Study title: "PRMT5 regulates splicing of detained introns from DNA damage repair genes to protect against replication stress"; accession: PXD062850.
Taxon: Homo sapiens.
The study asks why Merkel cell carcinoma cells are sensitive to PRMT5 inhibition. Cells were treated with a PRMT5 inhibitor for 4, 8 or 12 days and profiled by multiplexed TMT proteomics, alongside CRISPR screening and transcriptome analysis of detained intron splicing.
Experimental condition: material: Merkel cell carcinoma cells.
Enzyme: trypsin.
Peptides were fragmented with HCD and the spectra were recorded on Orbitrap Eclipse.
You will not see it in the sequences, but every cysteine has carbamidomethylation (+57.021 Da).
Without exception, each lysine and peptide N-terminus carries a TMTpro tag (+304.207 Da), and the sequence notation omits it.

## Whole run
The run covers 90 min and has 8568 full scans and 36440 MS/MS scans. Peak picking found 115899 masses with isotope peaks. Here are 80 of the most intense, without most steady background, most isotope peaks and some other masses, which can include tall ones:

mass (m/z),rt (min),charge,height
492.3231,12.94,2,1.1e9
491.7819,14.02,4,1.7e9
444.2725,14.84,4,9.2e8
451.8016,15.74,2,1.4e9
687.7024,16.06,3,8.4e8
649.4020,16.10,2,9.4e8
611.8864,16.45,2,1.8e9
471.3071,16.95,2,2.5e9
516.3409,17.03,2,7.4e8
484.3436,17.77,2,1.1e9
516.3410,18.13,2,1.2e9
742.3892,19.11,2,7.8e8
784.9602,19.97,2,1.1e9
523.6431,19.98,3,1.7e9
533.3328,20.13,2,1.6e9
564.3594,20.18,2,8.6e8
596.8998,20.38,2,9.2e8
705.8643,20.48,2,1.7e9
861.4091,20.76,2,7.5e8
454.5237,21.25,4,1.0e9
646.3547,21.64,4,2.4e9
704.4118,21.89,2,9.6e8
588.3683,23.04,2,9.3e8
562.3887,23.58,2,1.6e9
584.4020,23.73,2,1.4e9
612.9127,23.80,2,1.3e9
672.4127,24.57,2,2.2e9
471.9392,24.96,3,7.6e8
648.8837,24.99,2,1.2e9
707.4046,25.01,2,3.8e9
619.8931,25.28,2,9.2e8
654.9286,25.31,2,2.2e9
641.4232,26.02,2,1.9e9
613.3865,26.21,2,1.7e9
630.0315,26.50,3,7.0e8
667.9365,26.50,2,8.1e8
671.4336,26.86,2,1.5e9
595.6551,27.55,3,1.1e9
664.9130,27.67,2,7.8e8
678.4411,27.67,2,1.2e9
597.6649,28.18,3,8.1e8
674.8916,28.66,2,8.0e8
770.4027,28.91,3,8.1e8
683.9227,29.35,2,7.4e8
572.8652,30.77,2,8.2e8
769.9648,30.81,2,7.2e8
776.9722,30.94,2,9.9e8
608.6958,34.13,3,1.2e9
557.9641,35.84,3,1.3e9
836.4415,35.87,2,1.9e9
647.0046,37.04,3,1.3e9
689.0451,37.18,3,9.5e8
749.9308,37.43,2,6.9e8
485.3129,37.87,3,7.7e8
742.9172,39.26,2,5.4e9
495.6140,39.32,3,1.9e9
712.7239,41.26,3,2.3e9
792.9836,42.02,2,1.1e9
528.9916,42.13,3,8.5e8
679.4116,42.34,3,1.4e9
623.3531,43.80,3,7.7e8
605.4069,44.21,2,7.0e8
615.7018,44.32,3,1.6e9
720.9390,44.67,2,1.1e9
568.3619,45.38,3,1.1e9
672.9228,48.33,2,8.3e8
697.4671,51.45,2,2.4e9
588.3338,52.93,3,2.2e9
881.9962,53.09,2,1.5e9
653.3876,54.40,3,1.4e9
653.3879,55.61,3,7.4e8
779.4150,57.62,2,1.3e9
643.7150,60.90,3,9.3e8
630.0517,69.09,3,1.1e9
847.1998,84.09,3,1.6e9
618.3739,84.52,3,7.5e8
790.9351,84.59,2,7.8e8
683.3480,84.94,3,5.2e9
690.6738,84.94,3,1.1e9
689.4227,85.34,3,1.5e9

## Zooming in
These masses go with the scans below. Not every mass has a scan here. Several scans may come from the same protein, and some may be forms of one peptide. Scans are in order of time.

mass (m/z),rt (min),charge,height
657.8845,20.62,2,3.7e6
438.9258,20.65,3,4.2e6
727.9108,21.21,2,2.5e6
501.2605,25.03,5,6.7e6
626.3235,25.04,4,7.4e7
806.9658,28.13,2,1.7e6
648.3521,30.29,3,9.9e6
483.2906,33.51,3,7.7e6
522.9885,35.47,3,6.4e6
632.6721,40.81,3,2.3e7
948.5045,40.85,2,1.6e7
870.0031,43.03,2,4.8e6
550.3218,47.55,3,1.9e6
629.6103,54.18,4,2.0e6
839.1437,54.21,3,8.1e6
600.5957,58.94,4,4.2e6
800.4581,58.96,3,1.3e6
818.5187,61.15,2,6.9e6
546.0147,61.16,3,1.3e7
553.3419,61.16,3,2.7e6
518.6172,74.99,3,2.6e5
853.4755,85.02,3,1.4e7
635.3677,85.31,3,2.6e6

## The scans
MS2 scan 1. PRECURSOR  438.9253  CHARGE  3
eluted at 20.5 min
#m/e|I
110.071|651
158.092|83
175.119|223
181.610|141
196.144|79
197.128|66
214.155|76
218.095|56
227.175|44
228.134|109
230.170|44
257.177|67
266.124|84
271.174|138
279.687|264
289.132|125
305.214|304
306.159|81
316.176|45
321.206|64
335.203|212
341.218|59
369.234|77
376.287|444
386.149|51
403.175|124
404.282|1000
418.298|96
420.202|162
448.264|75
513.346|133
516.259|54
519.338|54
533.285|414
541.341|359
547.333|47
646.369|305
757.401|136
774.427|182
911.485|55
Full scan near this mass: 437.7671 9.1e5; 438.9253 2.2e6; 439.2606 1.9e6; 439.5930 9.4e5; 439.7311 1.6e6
Peptide call: VHQILNMR
Assignment confidence: 99%
Marked peaks:
  404.28 b1
  110.07 immonium H
  376.29 a1
  533.29 y4
  541.34 b2
  646.37 y5
  305.21 tag ion
  175.12 y1
  335.20 b3++
  774.43 y6
  420.20 y3
  271.17 b2++
  757.40 y6-NH3
  513.35 a2
  289.13 y2-NH3
  403.18 y3-NH3
  228.13 int. LN
  266.12 int. HQ
  158.09 y1-NH3
  306.16 y2
  341.22 int. ILN
  911.49 y7
  516.26 y4-NH3
  227.18 int. IL

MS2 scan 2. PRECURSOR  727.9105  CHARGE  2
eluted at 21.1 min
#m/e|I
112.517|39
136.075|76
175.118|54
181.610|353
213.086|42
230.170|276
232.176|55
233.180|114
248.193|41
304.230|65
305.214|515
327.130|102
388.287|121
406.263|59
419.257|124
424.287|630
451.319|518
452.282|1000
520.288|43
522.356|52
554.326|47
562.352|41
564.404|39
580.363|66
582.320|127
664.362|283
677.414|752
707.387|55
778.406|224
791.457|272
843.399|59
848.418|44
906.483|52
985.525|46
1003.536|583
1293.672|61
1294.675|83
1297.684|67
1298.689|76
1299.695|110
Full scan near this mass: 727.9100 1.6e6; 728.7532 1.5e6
Peptide call: FPDNPEK
Assignment confidence: 99%
Marked peaks:
  452.28 b1
  677.41 y3
  424.29 a1
  1003.54 y6
  451.32 y1
  305.21 tag ion
  664.36 b3
  791.46 y4
  778.41 b4
  327.13 int. PDN
  580.36 y2
  906.48 y5
  985.53 y6-H2O
  213.09 int. PD
  562.35 y2-H2O

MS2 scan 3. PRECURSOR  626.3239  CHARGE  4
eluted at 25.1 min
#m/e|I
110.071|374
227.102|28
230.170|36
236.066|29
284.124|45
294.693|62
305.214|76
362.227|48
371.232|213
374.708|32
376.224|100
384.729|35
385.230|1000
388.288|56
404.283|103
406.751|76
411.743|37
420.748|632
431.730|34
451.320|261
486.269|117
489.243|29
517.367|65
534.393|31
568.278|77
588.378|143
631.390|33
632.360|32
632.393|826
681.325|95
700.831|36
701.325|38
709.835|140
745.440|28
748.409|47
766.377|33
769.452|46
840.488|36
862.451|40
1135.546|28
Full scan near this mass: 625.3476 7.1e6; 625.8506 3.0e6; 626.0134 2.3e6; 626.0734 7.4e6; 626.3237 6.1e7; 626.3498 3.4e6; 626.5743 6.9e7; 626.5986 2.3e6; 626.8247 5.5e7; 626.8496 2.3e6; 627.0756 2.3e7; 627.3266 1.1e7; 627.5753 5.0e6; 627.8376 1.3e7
Peptide call: VLDHAMIGPEGTDNCHK
Assignment confidence: 99%
Marked peaks:
  385.23 b4++
  632.39 b3
  420.75 b5++
  110.07 immonium H
  451.32 y1
  588.38 y2
  709.84 y10++
  486.27 b6++
  404.28 b1
  376.22 b4-H2O++
  681.33 y9++
  568.28 y7++
  305.21 tag ion
  517.37 b2
  294.69 y2++
  748.41 y3
  769.45 b4
  284.12 int. GPE
  862.45 y4
  701.33 y10-NH3++
  411.74 b5-H2O++
  700.83 y10-H2O++
  840.49 b5
  431.73 y4++
  766.38 y11++
  374.71 y3++
  489.24 y5++
  1135.55 y7
  227.10 int. PE

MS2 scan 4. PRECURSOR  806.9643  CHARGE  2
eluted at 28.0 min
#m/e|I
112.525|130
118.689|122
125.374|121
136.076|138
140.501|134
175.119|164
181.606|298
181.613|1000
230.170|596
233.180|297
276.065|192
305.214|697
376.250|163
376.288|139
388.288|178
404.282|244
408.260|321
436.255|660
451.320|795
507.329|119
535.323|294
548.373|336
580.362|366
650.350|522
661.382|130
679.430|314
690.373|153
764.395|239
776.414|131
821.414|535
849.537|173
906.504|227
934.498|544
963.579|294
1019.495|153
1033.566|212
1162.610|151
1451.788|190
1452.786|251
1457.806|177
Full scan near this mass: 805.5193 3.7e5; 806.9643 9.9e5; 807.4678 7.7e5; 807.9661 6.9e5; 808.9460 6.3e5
Peptide call: MVDNGIVEK
Assignment confidence: 99%
Marked peaks:
  451.32 y1
  305.21 tag ion
  436.26 b1
  934.50 b6
  821.41 b5
  650.35 b3
  580.36 y2
  408.26 a1
  679.43 y3
  535.32 b2
  963.58 y6
  764.40 b4
  906.50 a6
  1033.57 b7
  849.54 y5
  1162.61 b8
  507.33 a2

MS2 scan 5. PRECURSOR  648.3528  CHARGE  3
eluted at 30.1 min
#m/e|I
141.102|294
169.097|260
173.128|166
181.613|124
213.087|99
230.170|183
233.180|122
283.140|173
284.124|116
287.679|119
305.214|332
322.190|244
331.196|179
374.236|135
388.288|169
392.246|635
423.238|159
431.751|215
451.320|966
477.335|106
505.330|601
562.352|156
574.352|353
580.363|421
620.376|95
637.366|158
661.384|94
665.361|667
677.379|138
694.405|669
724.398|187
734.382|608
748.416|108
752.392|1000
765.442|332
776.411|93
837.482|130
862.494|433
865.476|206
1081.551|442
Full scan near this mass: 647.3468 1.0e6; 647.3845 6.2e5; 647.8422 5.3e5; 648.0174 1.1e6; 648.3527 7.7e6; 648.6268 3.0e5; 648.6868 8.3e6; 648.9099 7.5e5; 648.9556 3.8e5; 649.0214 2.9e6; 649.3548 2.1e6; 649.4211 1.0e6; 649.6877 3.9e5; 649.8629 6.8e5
Peptide call: SLCSITDPANEK
Assignment confidence: 99%
Marked peaks:
  752.39 b4
  451.32 y1
  694.41 y3
  665.36 b3
  392.25 b1
  734.38 b4-H2O
  505.33 b2
  1081.55 b7
  862.49 y5
  580.36 y2
  765.44 y4
  305.21 tag ion
  141.10 int. PA-CO
  169.10 int. PA
  431.75 y5++
  865.48 b5
  724.40 a4
  283.14 int. PAN
  423.24 y5-NH3++
  637.37 a3
  562.35 y2-H2O
  677.38 y3-NH3
  837.48 a5
  284.12 int. DPA
  748.42 y4-NH3
  477.34 a2
  213.09 int. DP
  776.41 y11++

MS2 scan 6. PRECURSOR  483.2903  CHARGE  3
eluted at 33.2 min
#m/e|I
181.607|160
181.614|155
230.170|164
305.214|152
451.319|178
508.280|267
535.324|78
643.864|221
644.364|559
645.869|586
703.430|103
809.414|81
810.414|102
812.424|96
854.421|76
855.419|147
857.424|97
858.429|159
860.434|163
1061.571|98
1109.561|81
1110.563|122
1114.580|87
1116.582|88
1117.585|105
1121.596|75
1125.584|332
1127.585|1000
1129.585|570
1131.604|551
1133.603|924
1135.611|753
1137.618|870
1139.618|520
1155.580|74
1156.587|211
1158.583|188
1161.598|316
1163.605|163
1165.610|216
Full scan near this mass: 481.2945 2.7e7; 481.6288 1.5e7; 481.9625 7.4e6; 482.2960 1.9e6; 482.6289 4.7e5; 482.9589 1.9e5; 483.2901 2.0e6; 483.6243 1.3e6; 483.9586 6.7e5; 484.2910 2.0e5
Peptide call: none found

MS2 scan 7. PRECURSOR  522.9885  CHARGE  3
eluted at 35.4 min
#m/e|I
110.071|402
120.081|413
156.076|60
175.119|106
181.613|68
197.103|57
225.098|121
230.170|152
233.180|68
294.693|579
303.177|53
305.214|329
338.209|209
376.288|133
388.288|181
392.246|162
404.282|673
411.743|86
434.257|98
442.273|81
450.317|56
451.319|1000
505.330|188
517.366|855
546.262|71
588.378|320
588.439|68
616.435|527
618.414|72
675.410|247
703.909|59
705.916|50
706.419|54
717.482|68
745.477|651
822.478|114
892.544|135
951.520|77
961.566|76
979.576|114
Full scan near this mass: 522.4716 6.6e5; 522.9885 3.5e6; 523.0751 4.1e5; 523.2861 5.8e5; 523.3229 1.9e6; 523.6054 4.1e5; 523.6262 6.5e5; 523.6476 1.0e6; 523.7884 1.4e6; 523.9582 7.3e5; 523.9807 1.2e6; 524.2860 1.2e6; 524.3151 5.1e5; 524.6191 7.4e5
Peptide call: VLVEFSHK
Assignment confidence: 99%
Marked peaks:
  451.32 y1
  517.37 b2
  404.28 b1
  745.48 b4
  294.69 y2++
  616.44 b3
  120.08 immonium F
  110.07 immonium H
  305.21 tag ion
  588.38 y2
  675.41 y3
  338.21 y3++
  892.54 b5
  376.29 a1
  225.10 int. SH
  822.48 y4
  979.58 b6
  411.74 y4++
  951.52 y5
  961.57 b6-H2O
  588.44 a3
  717.48 a4
  197.10 int. SH-CO

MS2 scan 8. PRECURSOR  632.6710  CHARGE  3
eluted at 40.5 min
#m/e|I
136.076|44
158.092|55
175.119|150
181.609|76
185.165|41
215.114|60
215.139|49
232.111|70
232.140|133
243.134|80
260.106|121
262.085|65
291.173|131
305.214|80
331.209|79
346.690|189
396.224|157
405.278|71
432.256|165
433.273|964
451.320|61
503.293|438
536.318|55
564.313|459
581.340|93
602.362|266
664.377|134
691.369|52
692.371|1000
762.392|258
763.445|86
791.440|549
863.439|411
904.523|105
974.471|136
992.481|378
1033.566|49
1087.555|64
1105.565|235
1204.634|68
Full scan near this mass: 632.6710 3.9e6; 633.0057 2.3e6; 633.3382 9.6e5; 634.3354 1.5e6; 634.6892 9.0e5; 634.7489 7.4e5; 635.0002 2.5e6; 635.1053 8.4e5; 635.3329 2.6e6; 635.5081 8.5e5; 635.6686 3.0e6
Peptide call: QMQVLETCVATVGR
Assignment confidence: 99%
Marked peaks:
  692.37 b3
  433.27 b1
  791.44 b4
  564.31 b2
  503.29 y5
  863.44 y8
  992.48 y9
  602.36 y6
  762.39 y7
  1105.57 y10
  432.26 y4
  175.12 y1
  974.47 y9-H2O
  664.38 a3
  232.14 y2
  260.11 int. MQ
  904.52 b5
  763.45 a4
  305.21 tag ion
  243.13 int. LE
  331.21 y3
  405.28 a1
  232.11 int. MQ-CO
  1204.63 y11
  262.09 int. TC
  1087.56 y10-H2O
  215.11 y2-NH3
  536.32 a2
  158.09 y1-NH3
  1033.57 b6
  215.14 int. LE-CO

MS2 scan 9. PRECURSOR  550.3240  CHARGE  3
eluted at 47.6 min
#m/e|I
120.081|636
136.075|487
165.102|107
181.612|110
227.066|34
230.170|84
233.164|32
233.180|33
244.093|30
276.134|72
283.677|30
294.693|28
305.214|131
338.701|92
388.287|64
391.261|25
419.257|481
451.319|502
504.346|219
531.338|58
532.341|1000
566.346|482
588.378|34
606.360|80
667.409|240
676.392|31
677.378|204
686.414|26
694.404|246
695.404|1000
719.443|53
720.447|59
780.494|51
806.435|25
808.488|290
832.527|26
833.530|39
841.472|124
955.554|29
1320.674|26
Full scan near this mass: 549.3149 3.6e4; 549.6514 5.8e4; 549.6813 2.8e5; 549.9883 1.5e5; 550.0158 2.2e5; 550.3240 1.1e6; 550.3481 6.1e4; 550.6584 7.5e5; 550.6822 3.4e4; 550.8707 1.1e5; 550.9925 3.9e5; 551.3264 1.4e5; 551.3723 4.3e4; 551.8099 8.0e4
Peptide call: NLYIFQDK
Assignment confidence: 99%
Marked peaks:
  695.40 b3
  532.34 b2
  120.08 immonium F
  451.32 y1
  136.08 immonium Y
  566.35 y2
  419.26 b1
  808.49 b4
  694.40 y3
  667.41 a3
  504.35 a2
  677.38 y3-NH3
  305.21 tag ion
  841.47 y4
  338.70 y3-H2O++
  276.13 int. FQ
  780.49 a4
  676.39 y3-H2O
  244.09 int. QD
  283.68 y2++
  955.55 b5
  391.26 a1

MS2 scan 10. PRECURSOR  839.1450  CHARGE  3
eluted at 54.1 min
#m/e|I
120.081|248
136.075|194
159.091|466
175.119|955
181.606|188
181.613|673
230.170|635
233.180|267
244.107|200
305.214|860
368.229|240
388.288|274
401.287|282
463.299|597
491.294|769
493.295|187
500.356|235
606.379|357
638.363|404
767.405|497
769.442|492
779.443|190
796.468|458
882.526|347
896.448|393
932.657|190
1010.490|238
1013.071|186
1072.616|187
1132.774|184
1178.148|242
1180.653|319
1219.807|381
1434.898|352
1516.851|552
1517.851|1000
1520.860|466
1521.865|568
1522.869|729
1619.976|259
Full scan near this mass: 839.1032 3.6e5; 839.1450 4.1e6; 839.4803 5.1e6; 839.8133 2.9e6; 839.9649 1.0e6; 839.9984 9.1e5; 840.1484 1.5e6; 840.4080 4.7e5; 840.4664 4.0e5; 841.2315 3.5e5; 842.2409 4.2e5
Peptide call: WFEENASQSTVKVLIR
Assignment confidence: 99%
Marked peaks:
  175.12 y1
  305.21 tag ion
  491.29 b1
  463.30 a1
  767.41 b3
  159.09 immonium W
  638.36 b2
  896.45 b4
  1219.81 y8
  1434.90 y10
  401.29 y3
  1619.98 y12
  120.08 immonium F
  1010.49 b5
  500.36 y4
  932.66 y5
  1013.07 y15++
  1132.77 y7

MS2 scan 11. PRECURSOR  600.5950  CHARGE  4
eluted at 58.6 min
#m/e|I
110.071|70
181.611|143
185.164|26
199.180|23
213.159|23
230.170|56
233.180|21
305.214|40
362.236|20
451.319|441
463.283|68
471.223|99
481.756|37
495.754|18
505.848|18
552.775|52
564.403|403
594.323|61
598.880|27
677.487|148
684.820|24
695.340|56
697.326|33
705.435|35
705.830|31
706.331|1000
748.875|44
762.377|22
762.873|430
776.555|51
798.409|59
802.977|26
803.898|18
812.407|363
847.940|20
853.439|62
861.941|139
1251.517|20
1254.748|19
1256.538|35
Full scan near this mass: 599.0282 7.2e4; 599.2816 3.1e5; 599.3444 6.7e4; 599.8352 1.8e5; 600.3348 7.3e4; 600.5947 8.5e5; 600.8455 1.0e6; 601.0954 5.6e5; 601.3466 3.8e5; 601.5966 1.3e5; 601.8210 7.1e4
Peptide call: GTMTTGHNVADLVVILK, carrying a sodium ion in place of a proton (+21.982 Da) at an undetermined site
Assignment confidence: 90%
Marked peaks:
  706.33 b11++
  451.32 y1
  762.87 b12++
  564.40 y2
  812.41 b13++
  677.49 y3
  861.94 b14++
  110.07 immonium H
  463.28 b2
  853.44 b6
  594.32 b3
  552.78 b8++
  776.56 y4
  305.21 tag ion
  705.44 y10++
  697.33 b11-H2O++
  598.88 y8++
  185.16 int. LV-CO
  213.16 int. LV
  362.24 b1
  803.90 b13-NH3++
  495.75 b7++

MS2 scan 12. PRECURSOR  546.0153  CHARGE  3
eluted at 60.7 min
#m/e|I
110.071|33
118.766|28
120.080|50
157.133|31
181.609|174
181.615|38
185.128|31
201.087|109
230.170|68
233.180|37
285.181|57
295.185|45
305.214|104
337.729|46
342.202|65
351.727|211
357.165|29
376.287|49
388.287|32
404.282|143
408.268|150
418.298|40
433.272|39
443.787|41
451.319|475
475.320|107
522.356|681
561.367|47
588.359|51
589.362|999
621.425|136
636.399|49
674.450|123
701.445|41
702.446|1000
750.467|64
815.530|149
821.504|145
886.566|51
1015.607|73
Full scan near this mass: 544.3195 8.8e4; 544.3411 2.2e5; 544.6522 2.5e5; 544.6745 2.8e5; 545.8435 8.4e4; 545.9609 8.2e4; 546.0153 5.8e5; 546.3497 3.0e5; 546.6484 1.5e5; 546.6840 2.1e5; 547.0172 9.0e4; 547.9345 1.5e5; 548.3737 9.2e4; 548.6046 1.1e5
Peptide call: VANIIAEVAK
Assignment confidence: 99%
Marked peaks:
  702.45 b4
  589.36 b3
  522.36 y2
  451.32 y1
  815.53 b5
  821.50 y5
  404.28 b1
  621.43 y3
  674.45 a4
  201.09 int. AE
  475.32 b2
  305.21 tag ion
  1015.61 b7
  750.47 y4
  886.57 b6
  376.29 a1
  561.37 a3
  185.13 int. IA
  157.13 int. IA-CO

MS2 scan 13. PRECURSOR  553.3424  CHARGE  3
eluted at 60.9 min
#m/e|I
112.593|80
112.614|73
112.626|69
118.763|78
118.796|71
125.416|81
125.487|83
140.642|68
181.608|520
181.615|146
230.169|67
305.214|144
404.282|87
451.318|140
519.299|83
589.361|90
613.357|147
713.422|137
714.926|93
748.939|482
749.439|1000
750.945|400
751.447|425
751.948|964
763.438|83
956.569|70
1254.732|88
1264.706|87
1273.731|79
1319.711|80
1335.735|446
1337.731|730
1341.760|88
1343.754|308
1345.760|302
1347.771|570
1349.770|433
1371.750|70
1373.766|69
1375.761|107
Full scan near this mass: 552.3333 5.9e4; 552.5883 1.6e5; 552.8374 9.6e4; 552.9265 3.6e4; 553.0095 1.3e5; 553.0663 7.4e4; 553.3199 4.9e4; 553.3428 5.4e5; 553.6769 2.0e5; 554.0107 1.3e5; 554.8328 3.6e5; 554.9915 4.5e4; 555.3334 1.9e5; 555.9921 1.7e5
Peptide call: unknown

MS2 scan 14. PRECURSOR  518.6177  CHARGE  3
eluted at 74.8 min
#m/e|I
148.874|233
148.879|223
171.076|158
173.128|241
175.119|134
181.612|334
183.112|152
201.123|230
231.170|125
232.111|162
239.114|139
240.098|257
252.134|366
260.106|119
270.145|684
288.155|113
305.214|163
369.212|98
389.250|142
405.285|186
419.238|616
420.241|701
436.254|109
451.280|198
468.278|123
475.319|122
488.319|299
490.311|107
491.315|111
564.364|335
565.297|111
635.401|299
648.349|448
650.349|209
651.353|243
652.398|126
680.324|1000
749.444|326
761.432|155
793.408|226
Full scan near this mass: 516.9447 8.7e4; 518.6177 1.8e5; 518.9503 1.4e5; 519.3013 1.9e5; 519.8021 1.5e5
Peptide call: MEDILCVLTR
Assignment confidence: 99%
Marked peaks:
  680.32 b3
  648.35 y5
  488.32 y4
  793.41 b4
  305.21 tag ion
  761.43 y6
  389.25 y3
  175.12 y1
  565.30 b2
  436.25 b1

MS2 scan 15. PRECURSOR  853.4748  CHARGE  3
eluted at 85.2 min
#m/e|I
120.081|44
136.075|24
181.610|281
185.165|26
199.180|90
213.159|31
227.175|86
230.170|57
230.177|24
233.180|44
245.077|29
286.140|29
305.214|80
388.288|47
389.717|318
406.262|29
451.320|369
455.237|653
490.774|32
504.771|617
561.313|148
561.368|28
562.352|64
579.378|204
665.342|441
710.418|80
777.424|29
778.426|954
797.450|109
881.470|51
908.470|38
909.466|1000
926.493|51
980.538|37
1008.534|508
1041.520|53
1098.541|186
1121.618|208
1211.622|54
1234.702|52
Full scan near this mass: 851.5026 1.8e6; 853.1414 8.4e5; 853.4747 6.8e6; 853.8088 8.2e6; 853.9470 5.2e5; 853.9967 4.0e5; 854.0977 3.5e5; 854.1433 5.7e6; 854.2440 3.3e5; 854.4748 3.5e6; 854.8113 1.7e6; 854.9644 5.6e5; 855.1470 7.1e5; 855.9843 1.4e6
Peptide call: TGSDLMVLLLLGDESMQK
Assignment confidence: 99%
Marked peaks:
  909.47 b6
  778.43 b5
  455.24 y5-NH3++
  1008.53 b7
  665.34 b4
  451.32 y1
  1121.62 b8
  579.38 y2
  1098.54 y7
  797.45 y4
  199.18 int. LL-CO
  227.18 int. LL
  305.21 tag ion
  710.42 y3
  562.35 y2-NH3
  1211.62 y8
  1041.52 y6
  1234.70 b9
  926.49 y5
  881.47 a6
  980.54 a7
  213.16 int. VL
  406.26 b1
  245.08 int. DE
  286.14 int. LGD
  561.37 y2-H2O
  185.17 int. VL-CO

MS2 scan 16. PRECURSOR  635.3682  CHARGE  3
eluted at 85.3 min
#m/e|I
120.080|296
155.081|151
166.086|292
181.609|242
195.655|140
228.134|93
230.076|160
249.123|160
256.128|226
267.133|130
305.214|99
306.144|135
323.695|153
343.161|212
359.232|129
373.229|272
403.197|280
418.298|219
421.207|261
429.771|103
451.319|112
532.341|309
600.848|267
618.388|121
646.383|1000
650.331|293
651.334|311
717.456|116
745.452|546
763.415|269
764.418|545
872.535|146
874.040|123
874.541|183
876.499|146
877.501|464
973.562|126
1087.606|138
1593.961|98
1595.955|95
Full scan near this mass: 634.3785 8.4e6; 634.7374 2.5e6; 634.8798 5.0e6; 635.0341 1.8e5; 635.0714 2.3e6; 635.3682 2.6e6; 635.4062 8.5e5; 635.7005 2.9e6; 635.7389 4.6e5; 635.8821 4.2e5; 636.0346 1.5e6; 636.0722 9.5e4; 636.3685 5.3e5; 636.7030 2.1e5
Peptide call: INNVIDNLIVAPGTF
Assignment confidence: 99%
Marked peaks:
  646.38 b3
  745.45 b4
  532.34 b2
  120.08 immonium F
  166.09 y1
  403.20 y4-H2O
  421.21 y4
  256.13 int. PGT
  418.30 b1
  343.16 int. IDN
  230.08 int. DN
  249.12 y2-H2O
  155.08 int. PG
  1087.61 b7
  306.14 y3-H2O
  267.13 y2
  973.56 b6
  618.39 a3
  717.46 a4
  305.21 tag ion
  228.13 int. NL

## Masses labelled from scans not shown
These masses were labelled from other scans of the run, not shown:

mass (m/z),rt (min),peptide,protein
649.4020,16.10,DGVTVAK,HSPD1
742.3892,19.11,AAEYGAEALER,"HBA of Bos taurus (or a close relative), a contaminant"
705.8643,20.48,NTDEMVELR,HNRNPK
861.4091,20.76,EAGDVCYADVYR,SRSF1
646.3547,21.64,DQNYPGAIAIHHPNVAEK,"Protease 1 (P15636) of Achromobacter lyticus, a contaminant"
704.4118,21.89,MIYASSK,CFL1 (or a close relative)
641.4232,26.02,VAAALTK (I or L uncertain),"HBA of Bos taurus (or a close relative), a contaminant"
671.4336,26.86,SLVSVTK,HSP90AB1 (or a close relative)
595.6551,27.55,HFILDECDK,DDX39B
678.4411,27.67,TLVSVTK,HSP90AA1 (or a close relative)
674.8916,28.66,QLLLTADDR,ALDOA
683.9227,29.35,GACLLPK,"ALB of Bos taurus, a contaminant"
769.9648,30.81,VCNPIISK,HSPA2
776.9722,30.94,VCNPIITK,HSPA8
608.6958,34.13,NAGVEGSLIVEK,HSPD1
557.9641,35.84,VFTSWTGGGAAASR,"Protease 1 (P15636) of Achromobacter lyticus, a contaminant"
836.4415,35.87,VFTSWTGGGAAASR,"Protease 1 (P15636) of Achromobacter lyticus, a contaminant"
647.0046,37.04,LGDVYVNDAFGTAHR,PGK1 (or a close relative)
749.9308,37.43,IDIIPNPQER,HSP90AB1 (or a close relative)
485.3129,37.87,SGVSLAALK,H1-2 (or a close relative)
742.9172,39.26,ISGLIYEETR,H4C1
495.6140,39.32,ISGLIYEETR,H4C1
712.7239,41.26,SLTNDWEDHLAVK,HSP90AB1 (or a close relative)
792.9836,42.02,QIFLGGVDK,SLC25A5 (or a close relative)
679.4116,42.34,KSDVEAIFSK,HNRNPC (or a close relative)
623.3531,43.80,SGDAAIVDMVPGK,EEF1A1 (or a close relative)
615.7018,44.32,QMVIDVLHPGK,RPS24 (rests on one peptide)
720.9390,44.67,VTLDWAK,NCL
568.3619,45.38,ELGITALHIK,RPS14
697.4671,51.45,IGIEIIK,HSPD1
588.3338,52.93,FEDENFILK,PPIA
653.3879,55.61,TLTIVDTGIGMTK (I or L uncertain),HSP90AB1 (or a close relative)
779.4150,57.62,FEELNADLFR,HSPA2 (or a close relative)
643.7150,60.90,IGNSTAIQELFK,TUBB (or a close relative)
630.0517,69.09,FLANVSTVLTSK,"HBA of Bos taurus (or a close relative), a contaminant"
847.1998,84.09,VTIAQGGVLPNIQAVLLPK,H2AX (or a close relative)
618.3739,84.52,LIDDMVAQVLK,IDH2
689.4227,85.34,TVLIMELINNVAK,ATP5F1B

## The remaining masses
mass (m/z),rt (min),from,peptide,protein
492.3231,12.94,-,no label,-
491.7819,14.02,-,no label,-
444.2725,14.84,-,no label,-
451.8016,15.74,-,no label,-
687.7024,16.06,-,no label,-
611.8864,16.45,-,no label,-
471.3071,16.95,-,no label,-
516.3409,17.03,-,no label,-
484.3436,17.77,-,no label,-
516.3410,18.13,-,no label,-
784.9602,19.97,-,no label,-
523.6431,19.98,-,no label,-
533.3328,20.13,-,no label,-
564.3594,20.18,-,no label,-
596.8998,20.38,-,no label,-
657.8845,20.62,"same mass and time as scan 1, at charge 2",VHQILNMR,CTNNBL1
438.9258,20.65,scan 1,VHQILNMR,CTNNBL1
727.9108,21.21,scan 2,FPDNPEK,CTNNBL1
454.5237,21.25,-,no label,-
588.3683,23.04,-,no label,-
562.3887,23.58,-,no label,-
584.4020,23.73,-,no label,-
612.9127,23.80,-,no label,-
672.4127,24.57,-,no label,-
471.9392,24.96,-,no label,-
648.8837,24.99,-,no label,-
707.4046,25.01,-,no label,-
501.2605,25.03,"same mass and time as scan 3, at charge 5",VLDHAMIGPEGTDNCHK,CTNNBL1
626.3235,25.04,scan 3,VLDHAMIGPEGTDNCHK,CTNNBL1
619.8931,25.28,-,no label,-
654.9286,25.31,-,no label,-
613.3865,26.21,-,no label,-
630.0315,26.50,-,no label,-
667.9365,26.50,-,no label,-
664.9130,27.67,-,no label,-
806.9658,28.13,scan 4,MVDNGIVEK,RAP1GDS1
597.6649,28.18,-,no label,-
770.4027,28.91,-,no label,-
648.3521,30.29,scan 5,SLCSITDPANEK,RAP1GDS1
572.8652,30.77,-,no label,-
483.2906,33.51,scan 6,no label,-
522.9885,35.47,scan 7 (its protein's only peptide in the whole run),VLVEFSHK,COMMD10 (rests on one peptide)
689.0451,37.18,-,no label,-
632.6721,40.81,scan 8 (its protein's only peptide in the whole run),QMQVLETCVATVGR,MRPL2 (rests on one peptide)
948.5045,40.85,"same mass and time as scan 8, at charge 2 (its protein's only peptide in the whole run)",QMQVLETCVATVGR,MRPL2 (rests on one peptide)
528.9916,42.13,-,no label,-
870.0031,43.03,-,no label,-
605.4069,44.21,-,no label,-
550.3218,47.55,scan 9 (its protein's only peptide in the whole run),NLYIFQDK,PPP2R2A (or a close relative) (rests on one peptide)
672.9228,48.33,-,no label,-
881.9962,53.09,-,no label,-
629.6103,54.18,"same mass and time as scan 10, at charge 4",WFEENASQSTVKVLIR,ILF2
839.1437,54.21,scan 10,WFEENASQSTVKVLIR,ILF2
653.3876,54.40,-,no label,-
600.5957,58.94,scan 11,GTMTTGHNVADLVVILK with a sodium ion in place of a proton (+21.982 Da); the site is not settled,ILF2
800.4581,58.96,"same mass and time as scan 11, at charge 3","GTMTTGHNVADLVVILK, carrying a sodium ion in place of a proton (+21.982 Da) at an undetermined site",ILF2
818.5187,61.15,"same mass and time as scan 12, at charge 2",VANIIAEVAK,RAP1GDS1
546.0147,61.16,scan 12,VANIIAEVAK,RAP1GDS1
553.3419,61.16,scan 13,no label,-
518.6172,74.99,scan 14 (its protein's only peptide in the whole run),MEDILCVLTR,DDX31 (rests on one peptide)
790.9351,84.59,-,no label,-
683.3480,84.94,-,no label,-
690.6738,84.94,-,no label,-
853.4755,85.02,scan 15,TGSDLMVLLLLGDESMQK,RAP1GDS1
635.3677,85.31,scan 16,INNVIDNLIVAPGTF,ILF2

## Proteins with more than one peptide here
- Scans 1, 2 and 3: 3 peptides of Beta-catenin-like protein 1 (CTNNBL1, Q8WYA6). These scans cover residues 103-109, 356-372 and 515-522 of its 563 residues.
- Scans 4, 5, 12 and 15: 4 peptides of Rap1 GTPase-GDP dissociation stimulator 1 (RAP1GDS1, P52306). These scans cover residues 68-77, 142-153, 291-308 and 353-361 of its 607 residues.
- Scans 10, 11 and 16: 3 peptides of Interleukin enhancer-binding factor 2 (ILF2, Q12905). These scans cover residues 81-95, 111-127 and 210-225 of its 390 residues.